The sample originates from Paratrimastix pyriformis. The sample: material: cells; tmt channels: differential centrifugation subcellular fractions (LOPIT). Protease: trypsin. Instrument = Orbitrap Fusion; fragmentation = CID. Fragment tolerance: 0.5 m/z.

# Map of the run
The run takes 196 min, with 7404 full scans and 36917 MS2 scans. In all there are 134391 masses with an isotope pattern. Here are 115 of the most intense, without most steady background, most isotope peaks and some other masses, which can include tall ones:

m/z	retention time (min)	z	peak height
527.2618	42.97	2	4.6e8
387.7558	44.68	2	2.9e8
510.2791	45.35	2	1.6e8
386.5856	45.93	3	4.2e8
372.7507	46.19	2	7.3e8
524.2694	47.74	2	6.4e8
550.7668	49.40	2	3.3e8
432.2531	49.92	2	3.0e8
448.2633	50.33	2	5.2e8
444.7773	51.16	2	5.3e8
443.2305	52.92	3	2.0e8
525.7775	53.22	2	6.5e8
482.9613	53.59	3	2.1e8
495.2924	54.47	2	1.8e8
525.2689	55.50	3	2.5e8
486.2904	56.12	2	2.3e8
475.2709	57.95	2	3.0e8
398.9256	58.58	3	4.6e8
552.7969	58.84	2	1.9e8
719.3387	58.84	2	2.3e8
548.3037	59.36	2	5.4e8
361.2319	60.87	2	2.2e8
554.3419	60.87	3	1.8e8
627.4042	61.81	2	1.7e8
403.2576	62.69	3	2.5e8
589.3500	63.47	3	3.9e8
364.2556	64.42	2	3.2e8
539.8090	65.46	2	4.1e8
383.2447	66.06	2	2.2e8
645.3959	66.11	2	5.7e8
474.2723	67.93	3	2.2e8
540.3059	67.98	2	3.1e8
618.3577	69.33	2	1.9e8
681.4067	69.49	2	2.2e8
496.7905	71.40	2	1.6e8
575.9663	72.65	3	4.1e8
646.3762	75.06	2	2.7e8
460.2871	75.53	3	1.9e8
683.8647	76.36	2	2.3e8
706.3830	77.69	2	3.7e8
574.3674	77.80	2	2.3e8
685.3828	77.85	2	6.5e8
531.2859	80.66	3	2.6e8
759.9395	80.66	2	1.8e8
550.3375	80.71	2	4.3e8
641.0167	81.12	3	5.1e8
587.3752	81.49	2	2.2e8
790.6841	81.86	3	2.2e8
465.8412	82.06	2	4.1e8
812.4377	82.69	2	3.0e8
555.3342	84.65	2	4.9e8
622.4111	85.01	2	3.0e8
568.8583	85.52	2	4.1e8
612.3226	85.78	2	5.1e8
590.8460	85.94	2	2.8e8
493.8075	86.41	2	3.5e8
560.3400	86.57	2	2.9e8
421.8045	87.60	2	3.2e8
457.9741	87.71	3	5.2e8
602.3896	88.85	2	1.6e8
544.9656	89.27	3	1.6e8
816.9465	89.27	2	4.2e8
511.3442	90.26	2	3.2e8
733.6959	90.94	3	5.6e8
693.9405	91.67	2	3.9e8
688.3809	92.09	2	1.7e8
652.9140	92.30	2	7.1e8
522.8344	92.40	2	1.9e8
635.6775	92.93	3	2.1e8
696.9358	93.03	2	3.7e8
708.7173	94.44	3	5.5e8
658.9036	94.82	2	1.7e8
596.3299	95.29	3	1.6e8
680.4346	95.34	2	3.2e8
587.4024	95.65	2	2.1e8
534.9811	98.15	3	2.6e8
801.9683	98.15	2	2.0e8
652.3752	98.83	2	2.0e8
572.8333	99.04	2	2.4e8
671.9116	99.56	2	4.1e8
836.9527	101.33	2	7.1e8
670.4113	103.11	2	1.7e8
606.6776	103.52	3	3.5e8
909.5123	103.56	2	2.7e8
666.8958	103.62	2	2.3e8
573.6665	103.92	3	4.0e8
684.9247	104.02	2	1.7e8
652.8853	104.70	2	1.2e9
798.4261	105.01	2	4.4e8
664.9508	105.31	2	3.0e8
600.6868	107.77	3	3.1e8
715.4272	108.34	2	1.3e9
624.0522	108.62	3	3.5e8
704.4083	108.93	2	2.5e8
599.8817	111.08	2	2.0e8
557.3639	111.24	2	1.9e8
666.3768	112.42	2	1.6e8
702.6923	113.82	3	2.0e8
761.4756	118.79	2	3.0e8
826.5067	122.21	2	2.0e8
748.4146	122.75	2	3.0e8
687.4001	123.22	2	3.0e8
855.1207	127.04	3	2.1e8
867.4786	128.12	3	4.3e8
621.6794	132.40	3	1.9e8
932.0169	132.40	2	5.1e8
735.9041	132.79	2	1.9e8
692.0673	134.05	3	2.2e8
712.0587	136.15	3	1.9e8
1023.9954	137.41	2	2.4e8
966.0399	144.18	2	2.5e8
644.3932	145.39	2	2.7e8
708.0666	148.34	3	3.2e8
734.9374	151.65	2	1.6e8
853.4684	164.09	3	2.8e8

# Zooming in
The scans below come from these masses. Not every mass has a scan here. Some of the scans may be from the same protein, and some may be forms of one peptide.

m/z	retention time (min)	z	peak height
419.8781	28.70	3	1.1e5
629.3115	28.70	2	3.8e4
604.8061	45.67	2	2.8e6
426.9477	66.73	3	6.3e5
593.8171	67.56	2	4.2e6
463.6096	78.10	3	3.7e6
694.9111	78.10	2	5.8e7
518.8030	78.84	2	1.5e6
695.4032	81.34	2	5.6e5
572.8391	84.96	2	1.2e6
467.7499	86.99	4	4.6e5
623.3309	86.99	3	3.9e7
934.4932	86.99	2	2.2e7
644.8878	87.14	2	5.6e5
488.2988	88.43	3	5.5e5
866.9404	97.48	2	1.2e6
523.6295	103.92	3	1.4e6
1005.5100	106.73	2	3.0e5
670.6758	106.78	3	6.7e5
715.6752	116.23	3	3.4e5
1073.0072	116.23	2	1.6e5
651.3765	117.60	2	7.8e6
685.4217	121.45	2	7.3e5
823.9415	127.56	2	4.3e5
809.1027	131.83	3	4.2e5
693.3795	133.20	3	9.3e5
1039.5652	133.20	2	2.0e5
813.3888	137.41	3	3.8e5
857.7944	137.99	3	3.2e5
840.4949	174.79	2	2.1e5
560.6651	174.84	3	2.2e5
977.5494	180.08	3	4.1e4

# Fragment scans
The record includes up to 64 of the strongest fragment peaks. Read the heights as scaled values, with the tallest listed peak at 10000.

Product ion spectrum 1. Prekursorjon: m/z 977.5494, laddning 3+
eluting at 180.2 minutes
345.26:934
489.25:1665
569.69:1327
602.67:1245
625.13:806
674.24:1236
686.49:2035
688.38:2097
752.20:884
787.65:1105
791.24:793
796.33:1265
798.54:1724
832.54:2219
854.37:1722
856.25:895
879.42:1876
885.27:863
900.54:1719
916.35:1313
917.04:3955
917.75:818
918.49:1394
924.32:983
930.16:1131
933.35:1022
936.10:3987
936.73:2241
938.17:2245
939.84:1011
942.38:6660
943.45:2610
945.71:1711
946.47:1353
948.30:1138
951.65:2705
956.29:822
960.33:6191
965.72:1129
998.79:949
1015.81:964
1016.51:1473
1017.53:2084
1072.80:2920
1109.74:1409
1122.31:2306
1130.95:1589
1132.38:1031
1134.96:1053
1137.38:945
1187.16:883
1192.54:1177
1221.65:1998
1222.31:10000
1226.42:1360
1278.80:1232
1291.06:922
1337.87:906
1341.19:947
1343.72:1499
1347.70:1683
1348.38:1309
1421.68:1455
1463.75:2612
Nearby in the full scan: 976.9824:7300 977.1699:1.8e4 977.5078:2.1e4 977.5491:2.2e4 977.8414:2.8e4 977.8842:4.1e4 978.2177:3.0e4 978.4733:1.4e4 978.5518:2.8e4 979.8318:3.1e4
Fragment matches: 489.25 y2+ +LK[TMT6plex], 688.38 y4+ +QA, 787.65 y5+ +V, 900.54 y6+ +L, 686.49 y11++, 948.30 y16++, 1347.70 b10+, 1072.80 b18++, 1122.31 b19++ +V, 1221.65 b21++ +QA, 936.10 b15-H2O++
Best candidate: [TMT6plex]-TC[Carbamidomethyl]VAPDYVLVDPSIEAALVQALK[TMT6plex] (confidence 90%)
From: Aldehyde dehydrogenase (PAPYR_6856, A0ABQ8UEA7)

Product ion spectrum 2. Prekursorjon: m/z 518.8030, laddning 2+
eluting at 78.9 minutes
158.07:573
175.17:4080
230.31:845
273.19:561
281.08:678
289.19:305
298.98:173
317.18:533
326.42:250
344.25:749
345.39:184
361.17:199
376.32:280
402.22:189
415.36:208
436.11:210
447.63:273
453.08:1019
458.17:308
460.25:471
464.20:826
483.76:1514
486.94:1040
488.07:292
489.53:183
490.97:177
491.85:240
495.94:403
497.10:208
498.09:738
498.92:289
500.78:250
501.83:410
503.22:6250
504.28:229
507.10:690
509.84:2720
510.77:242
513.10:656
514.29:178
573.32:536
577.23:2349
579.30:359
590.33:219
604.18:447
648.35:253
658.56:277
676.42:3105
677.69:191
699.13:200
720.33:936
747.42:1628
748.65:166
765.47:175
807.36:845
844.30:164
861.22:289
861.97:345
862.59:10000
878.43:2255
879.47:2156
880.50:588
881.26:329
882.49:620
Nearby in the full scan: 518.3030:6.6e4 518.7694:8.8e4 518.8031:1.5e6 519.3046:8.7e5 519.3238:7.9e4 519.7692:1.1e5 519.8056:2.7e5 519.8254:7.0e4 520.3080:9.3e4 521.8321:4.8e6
Fragment matches: 175.17 y1+ +R, 361.17 y3+ +AD, 460.25 y4+ +V, 573.32 y5+ +L, 720.33 y6+ +F, 317.18 b1+ +[TMT6plex]-S, 464.20 b2+ +F, 577.23 b3+ +L, 676.42 b4+ +V, 747.42 b5+ +A, 862.59 b6+ +D, 158.07 y1-NH3+, 289.19 a1+, 648.35 a4+, 509.84 precursor-H2O++
Best candidate: [TMT6plex]-SFLVADR (confidence 99%)
From: Endoplasmin (PAPYR_2601, A0ABQ8UPP2)

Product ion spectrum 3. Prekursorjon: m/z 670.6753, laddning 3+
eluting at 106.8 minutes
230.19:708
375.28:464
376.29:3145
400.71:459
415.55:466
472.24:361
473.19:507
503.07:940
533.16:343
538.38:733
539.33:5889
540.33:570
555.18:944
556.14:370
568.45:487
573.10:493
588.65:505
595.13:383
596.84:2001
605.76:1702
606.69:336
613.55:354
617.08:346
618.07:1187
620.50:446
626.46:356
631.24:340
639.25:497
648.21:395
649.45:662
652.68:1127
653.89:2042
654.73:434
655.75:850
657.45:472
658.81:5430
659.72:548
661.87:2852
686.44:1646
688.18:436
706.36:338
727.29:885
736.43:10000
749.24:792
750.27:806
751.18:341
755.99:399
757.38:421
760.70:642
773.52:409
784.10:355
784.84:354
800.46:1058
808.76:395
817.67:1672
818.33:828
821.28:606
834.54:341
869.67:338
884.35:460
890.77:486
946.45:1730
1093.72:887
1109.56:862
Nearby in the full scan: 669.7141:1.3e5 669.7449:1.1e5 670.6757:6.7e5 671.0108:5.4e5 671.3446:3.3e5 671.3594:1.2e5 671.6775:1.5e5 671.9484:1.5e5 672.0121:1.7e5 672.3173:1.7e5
Fragment matches: 376.29 y1+ +K[TMT6plex], 539.33 y2+ +Y, 686.44 y3+ +F, 800.46 y4+ +N, 661.87 y8++, 472.24 b2+ +[TMT6plex]-EI, 946.45 b6+, 1109.56 b7+ +Y, 555.18 b7++, 605.76 b8++ +T, 736.43 b10++ +NF, 596.84 b8-H2O++, 653.89 b9-H2O++, 727.29 b10-H2O++, 540.33 y2+ 13C
Best candidate: [TMT6plex]-EITDEEYTNFYK[TMT6plex] (confidence 99%)
From: Endoplasmin (PAPYR_2601, A0ABQ8UPP2)

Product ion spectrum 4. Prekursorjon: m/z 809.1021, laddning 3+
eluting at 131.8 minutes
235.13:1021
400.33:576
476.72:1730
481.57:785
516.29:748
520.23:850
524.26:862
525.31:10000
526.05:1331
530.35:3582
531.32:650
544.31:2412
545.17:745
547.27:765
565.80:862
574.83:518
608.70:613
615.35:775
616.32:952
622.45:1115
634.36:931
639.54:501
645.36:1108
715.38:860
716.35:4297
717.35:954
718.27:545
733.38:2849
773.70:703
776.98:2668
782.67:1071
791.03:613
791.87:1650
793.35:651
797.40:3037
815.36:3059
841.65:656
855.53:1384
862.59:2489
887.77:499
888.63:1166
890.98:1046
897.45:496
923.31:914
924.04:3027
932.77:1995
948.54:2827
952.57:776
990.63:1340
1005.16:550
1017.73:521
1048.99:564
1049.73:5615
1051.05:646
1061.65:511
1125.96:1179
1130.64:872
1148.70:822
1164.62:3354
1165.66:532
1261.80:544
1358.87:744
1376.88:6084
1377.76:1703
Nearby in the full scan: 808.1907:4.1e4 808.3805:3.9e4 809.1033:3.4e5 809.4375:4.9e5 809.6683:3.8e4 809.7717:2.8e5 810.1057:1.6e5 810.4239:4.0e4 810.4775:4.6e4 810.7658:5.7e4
Fragment matches: 530.35 y4+, 645.36 y5+ +D, 716.35 y6+ +A, 815.36 y7+ +V, 952.57 y8+ +H, 476.72 y8++, 1049.73 y9+ +P, 525.31 y9++, 1164.62 y10+ +D, 639.54 y11++ +I, 782.67 y14++ +QGT, 1048.99 y19++, 400.33 b2+ +[TMT6plex]-VA, 547.27 b3+ +F, 634.36 b4+ +S, 733.38 b5+ +V, 862.59 b6+ +E, 990.63 b7+ +Q, 524.26 b8++ +G, 1148.70 b9+ +T, 1261.80 b10+ +I, 1376.88 b11+ +D, 855.53 b14++ +PHV, 890.98 b15++ +A, 948.54 b16++ +D, 1061.65 b18++ +LL, 1125.96 b19++ +E, 616.32 b4-H2O+, 715.38 b5-H2O+, 1130.64 b9-H2O+, 622.45 b10-H2O++, 1358.87 b11-H2O+, 531.32 y4+ 13C, 717.35 y6+ 13C, 1165.66 y10+ 13C, 1377.76 b11+ 13C
Best candidate: [TMT6plex]-VAFSVEQGTIDPHVADLLER (confidence 99%)
From: PH domain-containing protein (PAPYR_4123, A0ABQ8UKJ0)

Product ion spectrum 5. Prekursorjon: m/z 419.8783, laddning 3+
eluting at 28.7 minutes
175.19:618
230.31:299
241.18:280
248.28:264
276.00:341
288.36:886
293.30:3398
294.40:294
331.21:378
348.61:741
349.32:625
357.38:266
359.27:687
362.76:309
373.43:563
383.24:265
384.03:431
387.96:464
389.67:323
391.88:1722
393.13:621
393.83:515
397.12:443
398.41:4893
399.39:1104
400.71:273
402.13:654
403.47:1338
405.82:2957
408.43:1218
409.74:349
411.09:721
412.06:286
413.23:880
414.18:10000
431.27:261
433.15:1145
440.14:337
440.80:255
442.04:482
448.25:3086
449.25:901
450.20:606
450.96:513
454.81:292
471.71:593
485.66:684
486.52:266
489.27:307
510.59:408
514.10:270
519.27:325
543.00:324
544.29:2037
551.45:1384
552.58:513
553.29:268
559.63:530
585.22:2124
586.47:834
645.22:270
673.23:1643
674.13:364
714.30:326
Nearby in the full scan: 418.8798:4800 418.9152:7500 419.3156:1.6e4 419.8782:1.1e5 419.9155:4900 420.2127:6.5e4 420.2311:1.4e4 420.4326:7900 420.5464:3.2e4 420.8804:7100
Fragment matches: 175.19 y1+ +R, 288.36 y2+ +L, 448.25 y3+ +C[Carbamidomethyl], 585.22 y4+ +H, 293.30 y4++, 714.30 y5+ +E, 359.27 b1+ +[TMT6plex]-E, 544.29 b3+ +GQ, 673.23 b4+ +E, 405.82 b5++ +H, 331.21 a1+, 414.18 precursor-H2O+++, 449.25 y3+ 13C, 674.13 b4+ 13C
Best candidate: [TMT6plex]-EGQEHC[Carbamidomethyl]LR (confidence 85%)
From: F-box domain-containing protein (PAPYR_7012, A0ABQ8UJS4)

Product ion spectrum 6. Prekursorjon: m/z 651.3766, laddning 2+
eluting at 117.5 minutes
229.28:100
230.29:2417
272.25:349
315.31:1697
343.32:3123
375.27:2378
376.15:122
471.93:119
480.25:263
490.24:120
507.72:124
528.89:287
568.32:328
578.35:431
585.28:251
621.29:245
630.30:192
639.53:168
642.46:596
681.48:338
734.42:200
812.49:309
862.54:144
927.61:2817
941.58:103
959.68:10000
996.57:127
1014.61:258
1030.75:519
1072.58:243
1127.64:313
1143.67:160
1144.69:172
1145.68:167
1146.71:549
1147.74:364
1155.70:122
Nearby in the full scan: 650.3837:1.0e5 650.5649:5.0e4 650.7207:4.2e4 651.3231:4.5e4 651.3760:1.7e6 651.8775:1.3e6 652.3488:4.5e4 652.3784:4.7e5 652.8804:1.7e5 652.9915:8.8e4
Fragment matches: 375.27 y3+ +SLR, 621.29 y5+ +MD, 959.68 y8+ +PQI, 480.25 y8++, 343.32 b1+ +[TMT6plex]-I, 568.32 b3+ +PQ, 681.48 b4+ +I, 812.49 b5+ +M, 927.61 b6+ +D, 1014.61 b7+ +S, 1127.64 b8+ +L, 996.57 b7-H2O+, 315.31 a1+, 642.46 precursor-H2O++, 376.15 y3+ 13C
Best candidate: [TMT6plex]-IPQIMDSLR (confidence 99%)
From: Aldehyde dehydrogenase (PAPYR_6856, A0ABQ8UEA7)

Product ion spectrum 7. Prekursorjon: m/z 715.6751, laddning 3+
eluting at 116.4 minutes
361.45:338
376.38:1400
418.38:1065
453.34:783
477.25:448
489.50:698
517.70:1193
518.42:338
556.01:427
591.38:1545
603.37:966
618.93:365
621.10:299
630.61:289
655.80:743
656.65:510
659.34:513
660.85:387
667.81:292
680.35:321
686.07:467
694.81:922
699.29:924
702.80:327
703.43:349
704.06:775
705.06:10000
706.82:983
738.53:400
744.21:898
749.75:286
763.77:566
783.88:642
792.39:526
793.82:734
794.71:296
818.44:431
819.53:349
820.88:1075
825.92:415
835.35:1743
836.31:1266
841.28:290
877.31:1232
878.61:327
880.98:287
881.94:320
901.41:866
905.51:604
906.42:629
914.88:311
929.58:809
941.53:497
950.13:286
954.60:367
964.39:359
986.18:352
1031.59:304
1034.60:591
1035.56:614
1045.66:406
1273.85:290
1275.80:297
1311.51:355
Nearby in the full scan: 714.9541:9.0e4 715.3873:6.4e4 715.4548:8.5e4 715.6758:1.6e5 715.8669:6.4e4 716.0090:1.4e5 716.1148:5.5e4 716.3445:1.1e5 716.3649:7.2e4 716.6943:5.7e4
Fragment matches: 835.35 y7+, 418.38 y7++, 964.39 y8+ +E, 901.41 y15++, 792.39 b5+, 905.51 b6+ +I, 1034.60 b7+ +E, 517.70 b7++, 591.38 b8++ +F, 655.80 b9++ +E, 703.43 b4-H2O+
Best candidate: [TMT6plex]-DFTQAIEFEPDNGNYR (confidence 90%)
From: Peptidase c14 caspase catalytic subunit p20 (PAPYR_9199, A0ABQ8U8X9)

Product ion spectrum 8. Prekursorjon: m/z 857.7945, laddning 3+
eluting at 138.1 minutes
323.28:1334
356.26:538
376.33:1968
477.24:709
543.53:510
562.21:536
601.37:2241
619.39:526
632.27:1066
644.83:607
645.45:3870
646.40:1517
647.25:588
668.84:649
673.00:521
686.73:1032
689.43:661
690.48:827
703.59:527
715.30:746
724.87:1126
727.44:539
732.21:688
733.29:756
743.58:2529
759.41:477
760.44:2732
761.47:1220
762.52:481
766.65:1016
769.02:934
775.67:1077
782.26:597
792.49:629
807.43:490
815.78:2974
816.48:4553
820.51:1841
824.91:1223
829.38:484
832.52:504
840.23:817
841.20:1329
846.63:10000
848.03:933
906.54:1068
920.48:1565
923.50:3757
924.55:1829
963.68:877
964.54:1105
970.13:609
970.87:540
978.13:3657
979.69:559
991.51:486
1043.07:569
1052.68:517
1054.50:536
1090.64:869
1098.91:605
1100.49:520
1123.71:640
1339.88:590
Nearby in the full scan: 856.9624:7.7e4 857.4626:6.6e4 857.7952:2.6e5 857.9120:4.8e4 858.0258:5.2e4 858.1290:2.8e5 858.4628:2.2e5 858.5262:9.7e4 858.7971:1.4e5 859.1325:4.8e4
Fragment matches: 376.33 y1+ +K[TMT6plex], 477.24 y2+ +T, 645.45 y4+ +PA, 323.28 y4++, 923.50 y6+ +YD, 1123.71 y8+ +TV, 356.26 b3+ +NLQ, 632.27 b5+ +LY, 724.87 b13++, 775.67 b14++ +T, 824.91 b15++ +V, 759.41 y12-H2O++, 841.20 y13-H2O++, 1043.07 y17-H2O++, 766.65 b14-H2O++, 760.44 y5+ or b7+, 646.40 y4+ 13C, 924.55 y6+ 13C
Best candidate: NLQLYGALYQNVATVYDPATK[TMT6plex] (confidence 99%)
From: DJ-1/PfpI domain-containing protein (PAPYR_1665, A0ABQ8UU51)

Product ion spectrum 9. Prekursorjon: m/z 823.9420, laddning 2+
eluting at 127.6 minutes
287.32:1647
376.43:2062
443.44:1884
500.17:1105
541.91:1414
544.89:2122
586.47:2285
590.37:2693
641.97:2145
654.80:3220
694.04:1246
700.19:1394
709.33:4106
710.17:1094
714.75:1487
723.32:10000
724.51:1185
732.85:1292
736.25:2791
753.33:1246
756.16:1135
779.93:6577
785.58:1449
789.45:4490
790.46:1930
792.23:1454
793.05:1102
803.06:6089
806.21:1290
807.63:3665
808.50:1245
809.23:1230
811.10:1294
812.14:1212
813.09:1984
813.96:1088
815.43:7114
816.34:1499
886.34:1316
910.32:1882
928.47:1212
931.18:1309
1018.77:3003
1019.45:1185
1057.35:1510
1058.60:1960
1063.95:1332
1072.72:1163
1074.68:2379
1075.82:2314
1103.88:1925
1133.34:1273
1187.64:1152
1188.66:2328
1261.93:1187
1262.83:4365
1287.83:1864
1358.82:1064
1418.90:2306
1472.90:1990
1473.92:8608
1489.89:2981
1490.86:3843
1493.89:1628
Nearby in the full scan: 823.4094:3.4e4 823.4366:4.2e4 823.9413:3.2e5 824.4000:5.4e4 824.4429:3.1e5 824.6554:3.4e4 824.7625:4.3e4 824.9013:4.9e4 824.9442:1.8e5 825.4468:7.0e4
Compared with scan 2, this peptide measures about 610.28 Da heavier. Shifted by that mass: that scan's b2+ to 1074.68 (b8+ here), b3+ to 1187.64 (b9+ here), b6+ to 1472.90 (b12+ here).
Fragment matches: 807.63 y7+, 1261.93 y11+, 287.32 b1+ +[TMT6plex]-G, 443.44 b3+ +VG, 590.37 b4+ +F, 753.33 b5+ +Y, 1074.68 b8+ +SSF, 1187.64 b9+ +L, 1472.90 b12+ +VAD, 815.43 precursor-H2O++, 808.50 y7+ 13C
Best candidate: [TMT6plex]-GVGFYSSFLVADR (confidence 99%)
From: Endoplasmin (PAPYR_2601, A0ABQ8UPP2)

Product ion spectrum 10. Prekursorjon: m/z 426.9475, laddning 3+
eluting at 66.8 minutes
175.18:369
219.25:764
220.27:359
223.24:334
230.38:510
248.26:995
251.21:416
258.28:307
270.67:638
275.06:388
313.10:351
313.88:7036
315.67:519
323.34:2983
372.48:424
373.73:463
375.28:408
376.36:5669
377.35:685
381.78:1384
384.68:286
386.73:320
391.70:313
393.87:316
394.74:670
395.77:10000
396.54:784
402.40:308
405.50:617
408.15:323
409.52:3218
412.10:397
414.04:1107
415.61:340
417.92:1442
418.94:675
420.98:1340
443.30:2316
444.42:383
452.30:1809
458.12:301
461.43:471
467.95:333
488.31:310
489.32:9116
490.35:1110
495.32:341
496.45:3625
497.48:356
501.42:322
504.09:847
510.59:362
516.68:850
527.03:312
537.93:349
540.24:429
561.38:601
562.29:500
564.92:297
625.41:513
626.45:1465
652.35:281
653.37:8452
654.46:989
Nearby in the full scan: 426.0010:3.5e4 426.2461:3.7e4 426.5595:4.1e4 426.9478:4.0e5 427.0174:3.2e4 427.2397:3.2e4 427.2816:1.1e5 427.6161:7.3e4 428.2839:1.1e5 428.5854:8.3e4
Fragment matches: 376.36 y1+ +K[TMT6plex], 489.32 y2+ +L, 626.45 y3+ +H, 313.88 y3++, 443.30 b3+ +[TMT6plex]-AAA, 653.37 b5+ +PI, 395.77 b6++ +H, 452.30 b7++ +L, 420.98 precursor-H2O+++, 377.35 y1+ 13C, 444.42 b3+ 13C, 490.35 y2+ 13C, 654.46 b5+ 13C
Best candidate: [TMT6plex]-AAAPIHLK[TMT6plex] (confidence 85%)
From: PH domain-containing protein (PAPYR_4123, A0ABQ8UKJ0)

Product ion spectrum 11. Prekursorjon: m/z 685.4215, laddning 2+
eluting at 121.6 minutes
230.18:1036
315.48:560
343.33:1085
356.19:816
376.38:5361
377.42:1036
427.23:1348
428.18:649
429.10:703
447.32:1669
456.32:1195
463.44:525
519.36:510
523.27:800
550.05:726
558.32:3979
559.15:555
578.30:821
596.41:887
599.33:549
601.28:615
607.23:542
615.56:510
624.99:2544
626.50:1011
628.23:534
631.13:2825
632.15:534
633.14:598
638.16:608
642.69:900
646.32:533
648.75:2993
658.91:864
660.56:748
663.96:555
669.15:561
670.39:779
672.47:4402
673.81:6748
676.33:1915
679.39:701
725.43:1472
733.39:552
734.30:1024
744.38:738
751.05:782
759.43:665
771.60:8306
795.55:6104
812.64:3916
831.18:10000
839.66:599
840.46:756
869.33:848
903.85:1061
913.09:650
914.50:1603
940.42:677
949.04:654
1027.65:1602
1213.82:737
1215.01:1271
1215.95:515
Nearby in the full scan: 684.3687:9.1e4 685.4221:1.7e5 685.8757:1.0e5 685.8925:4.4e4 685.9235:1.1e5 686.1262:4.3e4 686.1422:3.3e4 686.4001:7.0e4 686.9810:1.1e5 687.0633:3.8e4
Fragment matches: 558.32 y6+, 673.81 y7+ +D, 744.38 y8+ +A, 914.50 y10+ +GL, 1027.65 y11+ +L, 343.33 b1+ +[TMT6plex]-L, 456.32 b2+ +L, 626.50 b4+ +GL, 812.64 b6+ +AD, 869.33 b7+ +G, 940.42 b8+ +A, 839.66 y9-H2O+, 840.46 y9-NH3+, 679.39 b5-H2O+, 315.48 a1+, 676.33 precursor-H2O++, 559.15 y6+ 13C
Best candidate: [TMT6plex]-LLGLADGALAAR (confidence 99%)
From: PH domain-containing protein (PAPYR_4123, A0ABQ8UKJ0)

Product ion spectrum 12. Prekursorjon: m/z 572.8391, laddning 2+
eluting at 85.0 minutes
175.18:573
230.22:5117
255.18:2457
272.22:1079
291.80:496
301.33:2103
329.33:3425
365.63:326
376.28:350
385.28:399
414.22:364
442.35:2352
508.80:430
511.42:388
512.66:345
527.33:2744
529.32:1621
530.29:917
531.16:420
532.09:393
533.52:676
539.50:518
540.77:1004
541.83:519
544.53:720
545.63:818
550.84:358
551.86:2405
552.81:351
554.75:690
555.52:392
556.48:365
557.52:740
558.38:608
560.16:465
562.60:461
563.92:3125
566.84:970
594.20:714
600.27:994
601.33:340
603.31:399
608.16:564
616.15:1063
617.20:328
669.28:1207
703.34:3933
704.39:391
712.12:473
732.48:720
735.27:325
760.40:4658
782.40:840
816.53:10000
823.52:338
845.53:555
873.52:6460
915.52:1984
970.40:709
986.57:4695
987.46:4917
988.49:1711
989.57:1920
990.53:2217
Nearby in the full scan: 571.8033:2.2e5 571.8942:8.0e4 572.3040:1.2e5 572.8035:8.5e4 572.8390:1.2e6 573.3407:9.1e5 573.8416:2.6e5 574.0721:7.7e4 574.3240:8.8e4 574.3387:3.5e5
Fragment matches: 175.18 y1+ +R, 272.22 y2+ +P, 385.28 y3+ +L, 703.34 y6+ +SAC[Carbamidomethyl], 816.53 y7+ +L, 329.33 b1+ +[TMT6plex]-V, 442.35 b2+ +L, 529.32 b3+ +S, 600.27 b4+ +A, 760.40 b5+ +C[Carbamidomethyl], 873.52 b6+ +L, 255.18 y2-NH3+, 527.33 y4-H2O+, 511.42 b3-H2O+, 301.33 a1+, 845.53 a6+, 563.92 precursor-H2O++, 601.33 b4+ 13C, 704.39 y6+ 13C
Best candidate: [TMT6plex]-VLSAC[Carbamidomethyl]LPR (confidence 80%); alternatively [TMT6plex]-VLSAC[Carbamidomethyl]IPR (confidence 20%)
Mass alone cannot separate the I and L versions.
From: Alpha/beta hydrolase (PAPYR_7839, A0ABQ8UHB1)

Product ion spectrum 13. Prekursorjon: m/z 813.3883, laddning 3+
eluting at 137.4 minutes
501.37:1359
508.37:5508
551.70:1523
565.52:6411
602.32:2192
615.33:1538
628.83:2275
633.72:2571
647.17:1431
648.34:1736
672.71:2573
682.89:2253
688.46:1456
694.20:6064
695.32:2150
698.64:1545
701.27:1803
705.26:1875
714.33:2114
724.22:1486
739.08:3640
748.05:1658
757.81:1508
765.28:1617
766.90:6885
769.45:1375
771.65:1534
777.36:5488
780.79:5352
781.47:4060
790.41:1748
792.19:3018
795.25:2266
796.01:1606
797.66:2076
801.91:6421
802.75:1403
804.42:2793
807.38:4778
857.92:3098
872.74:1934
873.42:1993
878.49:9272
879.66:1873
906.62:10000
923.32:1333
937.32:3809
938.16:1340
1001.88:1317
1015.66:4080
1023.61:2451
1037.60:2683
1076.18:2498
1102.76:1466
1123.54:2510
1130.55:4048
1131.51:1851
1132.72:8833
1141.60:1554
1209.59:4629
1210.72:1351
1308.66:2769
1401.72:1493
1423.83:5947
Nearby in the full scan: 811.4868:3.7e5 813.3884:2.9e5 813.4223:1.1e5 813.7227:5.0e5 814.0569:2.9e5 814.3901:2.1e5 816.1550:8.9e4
Fragment matches: 694.20 y5+, 807.38 y6+ +L, 878.49 y7+ +A, 1015.66 y8+ +H, 508.37 y8++, 1130.55 y9+ +D, 615.33 y10++ +V, 672.71 y11++ +D, 1401.72 y12+ +G, 701.27 y12++, 766.90 y13++ +M, 501.37 b3+ +[TMT6plex]-GLT, 648.34 b4+ +F, 777.36 b5+ +E, 906.62 b6+ +E, 1037.60 b7+ +M, 1209.59 b9+ +GD, 1308.66 b10+ +V, 1423.83 b11+ +D, 780.79 b12++ +H, 873.42 b14++ +AL, 937.32 b15++ +E, 1001.88 b16++ +Q, 1132.72 b18++ +FD, 790.41 y6-NH3+, 1123.54 b18-H2O++, 565.52 y4+ or y9++, 695.32 y5+ 13C, 879.66 y7+ 13C, 1131.51 y9+ 13C, 1210.72 b9+ 13C
Best candidate: [TMT6plex]-GLTFEEMGDVDHALEQFDR (confidence 99%)
From: Peptidase c14 caspase catalytic subunit p20 (PAPYR_9199, A0ABQ8U8X9)

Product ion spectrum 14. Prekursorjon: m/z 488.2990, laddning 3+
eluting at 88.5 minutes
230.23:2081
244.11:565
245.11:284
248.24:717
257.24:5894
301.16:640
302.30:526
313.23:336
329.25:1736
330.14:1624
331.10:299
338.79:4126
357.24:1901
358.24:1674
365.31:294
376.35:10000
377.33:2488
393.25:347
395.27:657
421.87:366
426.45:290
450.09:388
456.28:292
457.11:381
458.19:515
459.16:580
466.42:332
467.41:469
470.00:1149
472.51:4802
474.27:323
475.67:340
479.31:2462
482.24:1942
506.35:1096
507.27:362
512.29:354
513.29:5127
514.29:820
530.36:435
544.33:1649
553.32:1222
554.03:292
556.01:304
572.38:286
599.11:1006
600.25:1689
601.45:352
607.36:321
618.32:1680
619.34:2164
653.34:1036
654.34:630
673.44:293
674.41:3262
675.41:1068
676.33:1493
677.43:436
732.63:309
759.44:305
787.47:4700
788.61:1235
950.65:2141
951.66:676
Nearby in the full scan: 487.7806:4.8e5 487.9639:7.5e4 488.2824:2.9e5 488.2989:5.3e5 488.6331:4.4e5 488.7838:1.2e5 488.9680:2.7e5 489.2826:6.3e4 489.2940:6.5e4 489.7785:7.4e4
Fragment matches: 376.35 y1+ +K[TMT6plex], 513.29 y2+ +H, 257.24 y2++, 676.33 y3+ +Y, 338.79 y3++, 395.27 y4++ +L, 479.31 y6++ +PA, 393.25 b1+ +[TMT6plex]-Y, 506.35 b2+ +I, 674.41 b4+ +PA, 787.47 b5+ +L, 950.65 b6+ +Y, 544.33 b7++ +H, 365.31 a1+, 377.33 y1+ 13C, 507.27 b2+ 13C, 514.29 y2+ 13C, 675.41 b4+ 13C, 677.43 y3+ 13C, 788.61 b5+ 13C, 951.66 b6+ 13C
Best candidate: [TMT6plex]-YIPALYHK[TMT6plex] (confidence 99%)
From: Peptidase c14 caspase catalytic subunit p20 (PAPYR_9199, A0ABQ8U8X9)

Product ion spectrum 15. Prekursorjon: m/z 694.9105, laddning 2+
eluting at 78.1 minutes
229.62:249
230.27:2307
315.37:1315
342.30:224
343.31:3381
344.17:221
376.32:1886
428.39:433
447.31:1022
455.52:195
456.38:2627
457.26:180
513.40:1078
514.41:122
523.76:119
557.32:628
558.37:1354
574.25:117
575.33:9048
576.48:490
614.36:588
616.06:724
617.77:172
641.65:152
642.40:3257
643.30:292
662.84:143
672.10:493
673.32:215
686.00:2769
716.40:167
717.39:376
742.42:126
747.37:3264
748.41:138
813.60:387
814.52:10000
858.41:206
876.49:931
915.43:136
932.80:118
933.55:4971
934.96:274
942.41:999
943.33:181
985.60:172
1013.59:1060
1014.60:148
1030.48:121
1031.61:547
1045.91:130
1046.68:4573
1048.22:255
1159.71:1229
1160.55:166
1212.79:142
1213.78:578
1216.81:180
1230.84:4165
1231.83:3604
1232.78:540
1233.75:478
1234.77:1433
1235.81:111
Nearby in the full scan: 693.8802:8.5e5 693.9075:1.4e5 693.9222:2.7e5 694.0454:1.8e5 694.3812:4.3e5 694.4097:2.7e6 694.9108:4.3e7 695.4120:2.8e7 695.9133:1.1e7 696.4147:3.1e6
Fragment matches: 376.32 y1+ +K[TMT6plex], 447.31 y2+ +A, 575.33 y3+ +Q, 747.37 y5+ +GD, 876.49 y6+ +E, 933.55 y7+ +G, 1046.68 y8+ +L, 343.31 b1+ +[TMT6plex]-L, 456.38 b2+ +L, 513.40 b3+ +G, 642.40 b4+ +E, 814.52 b6+ +GD, 942.41 b7+ +Q, 1013.59 b8+ +A, 557.32 y3-H2O+, 558.37 y3-NH3+, 858.41 y6-H2O+, 315.37 a1+, 428.39 a2+, 614.36 a4+, 686.00 precursor-H2O++, 457.26 b2+ 13C, 514.41 b3+ 13C, 576.48 y3+ 13C, 643.30 b4+ 13C, 748.41 y5+ 13C, 943.33 b7+ 13C, 1014.60 b8+ 13C
Best candidate: [TMT6plex]-LLGEGDQAK[TMT6plex] (confidence 99%)
From: Endoplasmin (PAPYR_2601, A0ABQ8UPP2)

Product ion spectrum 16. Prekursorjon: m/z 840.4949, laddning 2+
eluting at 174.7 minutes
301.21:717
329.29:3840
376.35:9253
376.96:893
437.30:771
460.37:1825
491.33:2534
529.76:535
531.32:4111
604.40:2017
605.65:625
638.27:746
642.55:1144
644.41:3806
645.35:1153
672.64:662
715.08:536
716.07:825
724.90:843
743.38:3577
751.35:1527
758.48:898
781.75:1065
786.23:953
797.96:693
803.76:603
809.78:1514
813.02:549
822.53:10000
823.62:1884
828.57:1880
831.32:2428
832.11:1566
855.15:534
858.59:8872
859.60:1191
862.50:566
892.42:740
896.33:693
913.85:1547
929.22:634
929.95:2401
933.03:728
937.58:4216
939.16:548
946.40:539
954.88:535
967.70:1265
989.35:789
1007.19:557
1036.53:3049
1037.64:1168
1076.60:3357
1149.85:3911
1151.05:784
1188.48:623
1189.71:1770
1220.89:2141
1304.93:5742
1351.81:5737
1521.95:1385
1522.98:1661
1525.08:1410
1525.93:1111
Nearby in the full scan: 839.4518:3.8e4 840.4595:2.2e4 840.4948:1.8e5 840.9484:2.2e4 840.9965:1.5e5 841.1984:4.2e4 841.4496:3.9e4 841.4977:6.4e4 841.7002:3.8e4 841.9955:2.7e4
Fragment matches: 376.35 y1+ +K[TMT6plex], 491.33 y2+ +D, 604.40 y3+ +L, 751.35 y4+ +F, 822.53 y5+ +A, 937.58 y6+ +D, 1036.53 y7+ +V, 1149.85 y8+ +L, 1220.89 y9+ +A, 1351.81 y10+ +M, 329.29 b1+ +[TMT6plex]-V, 460.37 b2+ +M, 531.32 b3+ +A, 644.41 b4+ +L, 743.38 b5+ +V, 858.59 b6+ +D, 1076.60 b8+ +AF, 1189.71 b9+ +L, 1304.93 b10+ +D, 301.21 a1+, 831.32 precursor-H2O++, 645.35 b4+ 13C, 823.62 y5+ 13C, 859.60 b6+ 13C, 1037.64 y7+ 13C
Best candidate: [TMT6plex]-VMALVDAFLDK[TMT6plex] (confidence 99%)
From: E3 ubiquitin-protein ligase CHFR (PAPYR_4937, A0ABQ8UN56)

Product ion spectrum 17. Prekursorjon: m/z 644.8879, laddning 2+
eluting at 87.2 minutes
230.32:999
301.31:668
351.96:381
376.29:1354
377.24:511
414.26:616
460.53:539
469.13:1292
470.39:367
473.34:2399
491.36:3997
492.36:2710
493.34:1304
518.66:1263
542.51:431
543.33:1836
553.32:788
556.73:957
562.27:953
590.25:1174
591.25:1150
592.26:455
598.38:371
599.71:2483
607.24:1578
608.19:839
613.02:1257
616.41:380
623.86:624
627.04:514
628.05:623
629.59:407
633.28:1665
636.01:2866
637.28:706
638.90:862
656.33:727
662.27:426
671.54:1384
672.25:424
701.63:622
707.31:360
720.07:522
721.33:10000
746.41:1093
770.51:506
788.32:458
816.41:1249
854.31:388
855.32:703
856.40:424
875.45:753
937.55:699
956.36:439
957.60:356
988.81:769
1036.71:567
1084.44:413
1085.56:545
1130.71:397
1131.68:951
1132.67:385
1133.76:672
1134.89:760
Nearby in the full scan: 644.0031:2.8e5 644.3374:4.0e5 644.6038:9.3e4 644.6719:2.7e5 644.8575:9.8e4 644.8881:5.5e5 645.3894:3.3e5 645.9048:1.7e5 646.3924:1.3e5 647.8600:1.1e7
Fragment matches: 376.29 y1+ +K[TMT6plex], 473.34 y2+ +P, 633.28 y3+ +C[Carbamidomethyl], 746.41 y4+ +L, 875.45 y5+ +E, 301.31 b1+ +[TMT6plex]-A, 414.26 b2+ +L, 543.33 b3+ +E, 656.33 b4+ +L, 816.41 b5+ +C[Carbamidomethyl], 616.41 y3-NH3+, 636.01 precursor-H2O++
Best candidate: [TMT6plex]-ALELC[Carbamidomethyl]PK[TMT6plex] (confidence 99%)
From: Peptidase c14 caspase catalytic subunit p20 (PAPYR_9199, A0ABQ8U8X9)

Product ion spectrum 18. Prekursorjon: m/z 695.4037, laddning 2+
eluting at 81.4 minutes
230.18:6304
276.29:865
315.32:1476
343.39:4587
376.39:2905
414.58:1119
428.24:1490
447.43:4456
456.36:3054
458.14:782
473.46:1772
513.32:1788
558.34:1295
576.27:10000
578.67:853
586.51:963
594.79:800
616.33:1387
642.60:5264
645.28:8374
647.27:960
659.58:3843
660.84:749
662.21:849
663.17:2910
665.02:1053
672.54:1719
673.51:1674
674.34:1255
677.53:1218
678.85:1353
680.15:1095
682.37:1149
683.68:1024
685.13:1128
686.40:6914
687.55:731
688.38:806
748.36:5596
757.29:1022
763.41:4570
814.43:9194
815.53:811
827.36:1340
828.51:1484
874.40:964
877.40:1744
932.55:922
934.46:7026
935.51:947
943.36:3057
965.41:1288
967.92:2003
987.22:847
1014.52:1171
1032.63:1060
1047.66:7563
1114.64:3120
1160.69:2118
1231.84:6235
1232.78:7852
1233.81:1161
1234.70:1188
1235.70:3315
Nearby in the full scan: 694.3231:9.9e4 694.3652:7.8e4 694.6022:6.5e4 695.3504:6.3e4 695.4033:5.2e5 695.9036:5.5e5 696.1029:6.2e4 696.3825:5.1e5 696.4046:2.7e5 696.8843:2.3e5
Relative to scan 15, this peptide measures about 0.99 Da heavier. The peaks in common include scan 15's b1+, b2+, b3+, b4+, b6+, y1+ and y2+.
Fragment matches: 376.39 y1+ +K[TMT6plex], 447.43 y2+ +A, 576.27 y3+ +Q[Deamidated], 748.36 y5+ +GD, 877.40 y6+ +E, 934.46 y7+ +G, 1047.66 y8+ +L, 343.39 b1+ +[TMT6plex]-L, 456.36 b2+ +L, 513.32 b3+ +G, 642.60 b4+ +E, 814.43 b6+ +GD, 943.36 b7+ +Q[Deamidated], 1014.52 b8+ +A, 558.34 y3-H2O+, 315.32 a1+, 428.24 a2+, 686.40 precursor-H2O++, 815.53 b6+ 13C, 935.51 y7+ 13C
Best candidate: [TMT6plex]-LLGEGDQ[Deamidated]AK[TMT6plex] (confidence 99%)
From: Endoplasmin (PAPYR_2601, A0ABQ8UPP2)

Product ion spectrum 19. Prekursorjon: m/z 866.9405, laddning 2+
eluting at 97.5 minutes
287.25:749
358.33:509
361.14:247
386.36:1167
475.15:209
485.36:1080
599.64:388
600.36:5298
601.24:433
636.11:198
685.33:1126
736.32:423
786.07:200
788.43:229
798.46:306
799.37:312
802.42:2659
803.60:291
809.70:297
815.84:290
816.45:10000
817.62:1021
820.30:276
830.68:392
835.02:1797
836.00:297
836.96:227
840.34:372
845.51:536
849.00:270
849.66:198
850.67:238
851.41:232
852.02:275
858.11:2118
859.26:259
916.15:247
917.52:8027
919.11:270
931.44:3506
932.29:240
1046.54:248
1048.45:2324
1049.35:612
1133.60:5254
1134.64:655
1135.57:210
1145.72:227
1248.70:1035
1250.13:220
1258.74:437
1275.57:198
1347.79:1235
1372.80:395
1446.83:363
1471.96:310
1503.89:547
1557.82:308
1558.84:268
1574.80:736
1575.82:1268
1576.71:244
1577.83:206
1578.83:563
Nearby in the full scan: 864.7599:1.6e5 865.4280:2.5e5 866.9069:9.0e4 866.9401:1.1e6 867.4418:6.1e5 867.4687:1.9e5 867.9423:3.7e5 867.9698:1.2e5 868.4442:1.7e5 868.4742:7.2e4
Fragment matches: 361.14 y3+ +VSR, 475.15 y4+ +N, 685.33 y6+ +PL, 816.45 y7+ +M, 931.44 y8+ +D, 1046.54 y9+ +D, 1133.60 y10+ +S, 1248.70 y11+ +D, 1347.79 y12+ +V, 1446.83 y13+ +V, 287.25 b1+ +[TMT6plex]-G, 386.36 b2+ +V, 485.36 b3+ +V, 600.36 b4+ +D, 802.42 b6+ +SD, 917.52 b7+ +D, 1048.45 b8+ +M, 1145.72 b9+ +P, 1258.74 b10+ +L, 1372.80 b11+ +N, 1471.96 b12+ +V, 798.46 y7-H2O+, 799.37 y7-NH3+, 358.33 a2+, 858.11 precursor-H2O++, 601.24 b4+ 13C, 803.60 b6+ 13C, 817.62 y7+ 13C, 932.29 y8+ 13C, 1049.35 b8+ 13C, 1134.64 y10+ 13C
Best candidate: [TMT6plex]-GVVDSDDMPLNVSR (confidence 99%)
From: Endoplasmin (PAPYR_2601, A0ABQ8UPP2)

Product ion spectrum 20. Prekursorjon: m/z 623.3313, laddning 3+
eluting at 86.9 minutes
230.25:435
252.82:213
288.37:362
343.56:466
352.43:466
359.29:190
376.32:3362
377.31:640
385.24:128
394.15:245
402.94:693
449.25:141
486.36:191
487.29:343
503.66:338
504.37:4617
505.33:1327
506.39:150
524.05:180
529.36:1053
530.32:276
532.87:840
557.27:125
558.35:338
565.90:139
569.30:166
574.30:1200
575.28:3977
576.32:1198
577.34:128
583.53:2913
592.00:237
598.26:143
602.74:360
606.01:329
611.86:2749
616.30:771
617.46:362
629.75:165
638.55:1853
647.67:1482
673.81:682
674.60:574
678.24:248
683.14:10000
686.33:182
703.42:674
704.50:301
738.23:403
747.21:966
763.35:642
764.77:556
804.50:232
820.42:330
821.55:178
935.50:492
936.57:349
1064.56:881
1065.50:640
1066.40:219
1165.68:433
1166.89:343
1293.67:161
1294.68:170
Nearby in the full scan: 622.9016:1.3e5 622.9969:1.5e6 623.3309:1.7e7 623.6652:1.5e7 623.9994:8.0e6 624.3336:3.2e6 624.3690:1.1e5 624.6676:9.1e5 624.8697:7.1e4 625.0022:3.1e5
Fragment matches: 376.32 y1+ +K[TMT6plex], 504.37 y2+ +Q, 252.82 y2++, 575.28 y3+ +A, 288.37 y3++, 703.42 y4+ +Q, 352.43 y4++, 804.50 y5+ +T, 402.94 y5++, 529.36 b3+ +[TMT6plex]-EGL, 616.30 b4+ +S, 763.35 b5+ +F, 820.42 b6+ +G, 935.50 b7+ +D, 1064.56 b8+ +E, 532.87 b8++, 1165.68 b9+ +T, 583.53 b9++, 1293.67 b10+ +Q, 647.67 b10++, 683.14 b11++ +A, 747.21 b12++ +Q, 487.29 y2-NH3+, 558.35 y3-NH3+, 574.30 b9-H2O++, 638.55 b10-H2O++, 673.81 b11-H2O++, 377.31 y1+ 13C, 505.33 y2+ 13C, 530.32 b3+ 13C, 576.32 y3+ 13C, 617.46 b4+ 13C, 704.50 y4+ 13C, 821.55 b6+ 13C, 936.57 b7+ 13C, 1065.50 b8+ 13C
Best candidate: [TMT6plex]-EGLSFGDETQAQK[TMT6plex] (confidence 99%)
From: Endoplasmin (PAPYR_2601, A0ABQ8UPP2)

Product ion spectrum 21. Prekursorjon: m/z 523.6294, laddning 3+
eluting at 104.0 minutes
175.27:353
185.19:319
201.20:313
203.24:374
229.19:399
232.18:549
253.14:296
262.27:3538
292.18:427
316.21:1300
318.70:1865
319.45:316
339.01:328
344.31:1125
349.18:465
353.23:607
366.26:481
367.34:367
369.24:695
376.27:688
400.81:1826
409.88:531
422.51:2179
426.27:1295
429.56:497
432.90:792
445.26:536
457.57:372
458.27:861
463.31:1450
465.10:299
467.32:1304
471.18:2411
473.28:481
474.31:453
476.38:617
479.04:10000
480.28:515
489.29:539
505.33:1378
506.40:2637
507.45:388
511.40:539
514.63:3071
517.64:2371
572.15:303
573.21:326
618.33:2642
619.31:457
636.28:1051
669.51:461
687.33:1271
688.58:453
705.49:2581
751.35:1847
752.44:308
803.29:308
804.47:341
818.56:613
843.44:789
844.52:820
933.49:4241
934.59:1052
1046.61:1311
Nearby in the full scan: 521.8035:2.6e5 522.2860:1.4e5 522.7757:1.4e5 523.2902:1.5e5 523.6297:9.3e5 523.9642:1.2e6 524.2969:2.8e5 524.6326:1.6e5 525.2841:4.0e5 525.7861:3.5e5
Fragment matches: 232.18 y2+ +GR, 369.24 y3+ +H, 185.19 y3++, 426.27 y4+ +G, 262.27 y5++ +P, 636.28 y6+ +L, 318.70 y6++, 751.35 y7+ +D, 376.27 y7++, 432.90 y8++ +L, 476.38 y9++ +S, 471.18 b3+ +[TMT6plex]-GAL, 618.33 b4+ +F, 705.49 b5+ +S, 818.56 b6+ +L, 409.88 b6++, 933.49 b7+ +D, 1046.61 b8+ +L, 669.51 b11++ +PGH, 505.33 y5-H2O+, 687.33 b5-H2O+, 400.81 b6-H2O++, 458.27 b7-H2O++, 514.63 b8-H2O++, 467.32 b7++ or y9-H2O++, 517.64 precursor-H2O+++, 752.44 y7+ 13C, 934.59 b7+ 13C
Best candidate: [TMT6plex]-GALFSLDLPGHGR (confidence 99%)
From: Alpha/beta hydrolase (PAPYR_7839, A0ABQ8UHB1)

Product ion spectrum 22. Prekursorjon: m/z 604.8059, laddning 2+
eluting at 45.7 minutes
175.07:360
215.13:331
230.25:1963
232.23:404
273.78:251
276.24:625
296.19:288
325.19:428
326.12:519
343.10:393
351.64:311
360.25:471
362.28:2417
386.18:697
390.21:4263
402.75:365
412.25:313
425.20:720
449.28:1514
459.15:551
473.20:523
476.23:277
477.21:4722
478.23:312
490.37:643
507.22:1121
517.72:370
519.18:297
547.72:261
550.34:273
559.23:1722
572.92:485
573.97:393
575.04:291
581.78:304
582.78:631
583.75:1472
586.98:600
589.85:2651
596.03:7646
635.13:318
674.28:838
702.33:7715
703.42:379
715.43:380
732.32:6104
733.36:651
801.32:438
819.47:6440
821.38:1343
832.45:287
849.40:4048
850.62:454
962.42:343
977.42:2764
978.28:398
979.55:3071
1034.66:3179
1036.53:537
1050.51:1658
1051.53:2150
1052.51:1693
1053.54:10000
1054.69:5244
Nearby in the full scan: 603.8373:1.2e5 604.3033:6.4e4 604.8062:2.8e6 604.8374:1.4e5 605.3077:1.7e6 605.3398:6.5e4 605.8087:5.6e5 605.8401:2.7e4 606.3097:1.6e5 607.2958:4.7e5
Fragment matches: 175.07 y1+ +R, 232.23 y2+ +G, 360.25 y3+ +Q, 507.22 y4+ +F, 732.32 y6+ +PQ, 819.47 y7+ +S, 390.21 b1+ +[TMT6plex]-C[Carbamidomethyl], 477.21 b2+ +S, 702.33 b4+ +PQ, 849.40 b5+ +F, 977.42 b6+ +Q, 1034.66 b7+ +G, 215.13 y2-NH3+, 343.10 y3-NH3+, 715.43 y6-NH3+, 801.32 y7-H2O+, 459.15 b2-H2O+, 832.45 b5-NH3+, 362.28 a1+, 449.28 a2+, 674.28 a4+, 821.38 a5+, 596.03 precursor-H2O++, 478.23 b2+ 13C, 703.42 b4+ 13C, 733.36 y6+ 13C, 978.28 b6+ 13C
Best candidate: [TMT6plex]-C[Carbamidomethyl]SPQFQGR (confidence 99%)
From: Aldehyde dehydrogenase (PAPYR_6856, A0ABQ8UEA7)

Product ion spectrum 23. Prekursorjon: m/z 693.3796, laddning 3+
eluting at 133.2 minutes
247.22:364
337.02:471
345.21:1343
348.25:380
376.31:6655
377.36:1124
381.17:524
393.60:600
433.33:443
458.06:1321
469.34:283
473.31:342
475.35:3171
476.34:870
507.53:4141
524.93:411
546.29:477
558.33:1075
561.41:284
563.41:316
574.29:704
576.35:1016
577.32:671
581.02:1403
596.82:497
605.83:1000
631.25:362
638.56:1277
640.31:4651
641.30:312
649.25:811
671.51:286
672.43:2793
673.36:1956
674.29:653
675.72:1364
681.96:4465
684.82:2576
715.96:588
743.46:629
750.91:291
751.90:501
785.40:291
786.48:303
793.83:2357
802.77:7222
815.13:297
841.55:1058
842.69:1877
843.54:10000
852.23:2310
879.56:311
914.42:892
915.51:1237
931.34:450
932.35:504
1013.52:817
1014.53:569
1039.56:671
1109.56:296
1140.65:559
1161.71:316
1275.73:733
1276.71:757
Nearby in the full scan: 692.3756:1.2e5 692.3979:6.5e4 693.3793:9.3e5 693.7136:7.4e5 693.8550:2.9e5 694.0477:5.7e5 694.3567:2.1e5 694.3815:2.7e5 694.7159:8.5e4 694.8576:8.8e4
Fragment matches: 376.31 y1+ +K[TMT6plex], 475.35 y2+ +V, 576.35 y3+ +T, 640.31 y9++, 345.21 b1+ +[TMT6plex]-D, 914.42 b6+, 1013.52 b7+ +V, 507.53 b7++, 581.02 b8++ +F, 1275.73 b9+ +D, 638.56 b9++, 751.90 b11++ +LN, 802.77 b12++ +T, 852.23 b13++ +V, 558.33 y3-H2O+, 672.43 y4-H2O+, 786.48 y5-NH3+, 377.36 y1+ 13C, 476.34 y2+ 13C, 1014.53 b7+ 13C
Best candidate: [TMT6plex]-DPPPYDVFDLNTVK[TMT6plex] (confidence 99%)
From: TOG domain-containing protein (PAPYR_4456, A0ABQ8UMK6)

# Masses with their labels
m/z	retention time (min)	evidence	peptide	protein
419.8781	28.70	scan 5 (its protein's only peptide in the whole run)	[TMT6plex]-EGQEHC[Carbamidomethyl]LR	F-box domain-containing protein (A0ABQ8UJS4) (rests on one peptide)
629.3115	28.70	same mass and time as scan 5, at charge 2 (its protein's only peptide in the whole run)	[TMT6plex]-EGQEHC[Carbamidomethyl]LR	F-box domain-containing protein (A0ABQ8UJS4) (rests on one peptide)
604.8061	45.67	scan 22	[TMT6plex]-C[Carbamidomethyl]SPQFQGR	Aldehyde dehydrogenase (A0ABQ8UEA7)
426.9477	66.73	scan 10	[TMT6plex]-AAAPIHLK[TMT6plex]	PH domain-containing protein (A0ABQ8UKJ0)
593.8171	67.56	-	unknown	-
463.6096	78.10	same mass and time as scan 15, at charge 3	[TMT6plex]-LLGEGDQAK[TMT6plex]	Endoplasmin (A0ABQ8UPP2)
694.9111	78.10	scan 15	[TMT6plex]-LLGEGDQAK[TMT6plex]	Endoplasmin (A0ABQ8UPP2)
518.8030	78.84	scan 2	[TMT6plex]-SFLVADR	Endoplasmin (A0ABQ8UPP2)
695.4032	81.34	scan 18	[TMT6plex]-LLGEGDQ[Deamidated]AK[TMT6plex]	Endoplasmin (A0ABQ8UPP2)
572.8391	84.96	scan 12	[TMT6plex]-VLSAC[Carbamidomethyl]LPR (I or L uncertain)	Alpha/beta hydrolase (A0ABQ8UHB1)
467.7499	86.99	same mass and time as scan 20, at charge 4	[TMT6plex]-EGLSFGDETQAQK[TMT6plex]	Endoplasmin (A0ABQ8UPP2)
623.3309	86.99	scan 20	[TMT6plex]-EGLSFGDETQAQK[TMT6plex]	Endoplasmin (A0ABQ8UPP2)
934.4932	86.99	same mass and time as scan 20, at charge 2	[TMT6plex]-EGLSFGDETQAQK[TMT6plex]	Endoplasmin (A0ABQ8UPP2)
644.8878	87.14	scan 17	[TMT6plex]-ALELC[Carbamidomethyl]PK[TMT6plex]	Peptidase c14 caspase catalytic subunit p20 (A0ABQ8U8X9)
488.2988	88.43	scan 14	[TMT6plex]-YIPALYHK[TMT6plex]	Peptidase c14 caspase catalytic subunit p20 (A0ABQ8U8X9)
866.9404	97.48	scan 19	[TMT6plex]-GVVDSDDMPLNVSR	Endoplasmin (A0ABQ8UPP2)
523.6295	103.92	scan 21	[TMT6plex]-GALFSLDLPGHGR	Alpha/beta hydrolase (A0ABQ8UHB1)
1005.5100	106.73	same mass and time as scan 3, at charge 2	[TMT6plex]-EITDEEYTNFYK[TMT6plex]	Endoplasmin (A0ABQ8UPP2)
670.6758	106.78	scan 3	[TMT6plex]-EITDEEYTNFYK[TMT6plex]	Endoplasmin (A0ABQ8UPP2)
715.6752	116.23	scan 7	[TMT6plex]-DFTQAIEFEPDNGNYR	Peptidase c14 caspase catalytic subunit p20 (A0ABQ8U8X9)
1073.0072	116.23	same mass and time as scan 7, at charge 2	[TMT6plex]-DFTQAIEFEPDNGNYR	Peptidase c14 caspase catalytic subunit p20 (A0ABQ8U8X9)
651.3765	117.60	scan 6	[TMT6plex]-IPQIMDSLR	Aldehyde dehydrogenase (A0ABQ8UEA7)
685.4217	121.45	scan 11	[TMT6plex]-LLGLADGALAAR	PH domain-containing protein (A0ABQ8UKJ0)
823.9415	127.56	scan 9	[TMT6plex]-GVGFYSSFLVADR	Endoplasmin (A0ABQ8UPP2)
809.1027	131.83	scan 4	[TMT6plex]-VAFSVEQGTIDPHVADLLER	PH domain-containing protein (A0ABQ8UKJ0)
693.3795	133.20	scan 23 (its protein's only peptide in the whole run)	[TMT6plex]-DPPPYDVFDLNTVK[TMT6plex]	TOG domain-containing protein (A0ABQ8UMK6) (rests on one peptide)
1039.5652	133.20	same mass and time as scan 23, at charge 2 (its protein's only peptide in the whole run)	[TMT6plex]-DPPPYDVFDLNTVK[TMT6plex]	TOG domain-containing protein (A0ABQ8UMK6) (rests on one peptide)
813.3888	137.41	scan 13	[TMT6plex]-GLTFEEMGDVDHALEQFDR	Peptidase c14 caspase catalytic subunit p20 (A0ABQ8U8X9)
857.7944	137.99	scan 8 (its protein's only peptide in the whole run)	NLQLYGALYQNVATVYDPATK[TMT6plex]	DJ-1/PfpI domain-containing protein (A0ABQ8UU51) (rests on one peptide)
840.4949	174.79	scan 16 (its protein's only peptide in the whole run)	[TMT6plex]-VMALVDAFLDK[TMT6plex]	E3 ubiquitin-protein ligase CHFR (A0ABQ8UN56) (rests on one peptide)
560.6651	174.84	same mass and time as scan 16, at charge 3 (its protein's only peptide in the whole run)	[TMT6plex]-VMALVDAFLDK[TMT6plex]	E3 ubiquitin-protein ligase CHFR (A0ABQ8UN56) (rests on one peptide)
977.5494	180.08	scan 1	[TMT6plex]-TC[Carbamidomethyl]VAPDYVLVDPSIEAALVQALK[TMT6plex]	Aldehyde dehydrogenase (A0ABQ8UEA7)

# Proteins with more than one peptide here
- Scans 1, 6 and 22: 3 peptides of Aldehyde dehydrogenase (PAPYR_6856, A0ABQ8UEA7). These scans cover residues 123-131, 364-386 and 449-456 of its 584 residues.
- Scans 2, 3, 9, 15, 18, 19 and 20: 6 peptides of Endoplasmin (PAPYR_2601, A0ABQ8UPP2). These scans cover residues 77-85, 145-157, 353-364, 426-439 and 588-600 of its 706 residues.
- Scans 4, 10 and 11: 3 peptides of PH domain-containing protein (PAPYR_4123, A0ABQ8UKJ0). These scans cover residues 618-645 and 1789-1800 of its 2060 residues.
- Scans 7, 13, 14 and 17: 4 peptides of Peptidase c14 caspase catalytic subunit p20 (PAPYR_9199, A0ABQ8U8X9). These scans cover residues 450-465, 488-494, 503-521 and 529-536 of its 890 residues.
- Scans 12 and 21: 2 peptides of Alpha/beta hydrolase (PAPYR_7839, A0ABQ8UHB1). These scans cover residues 65-77 and 165-172 of its 292 residues.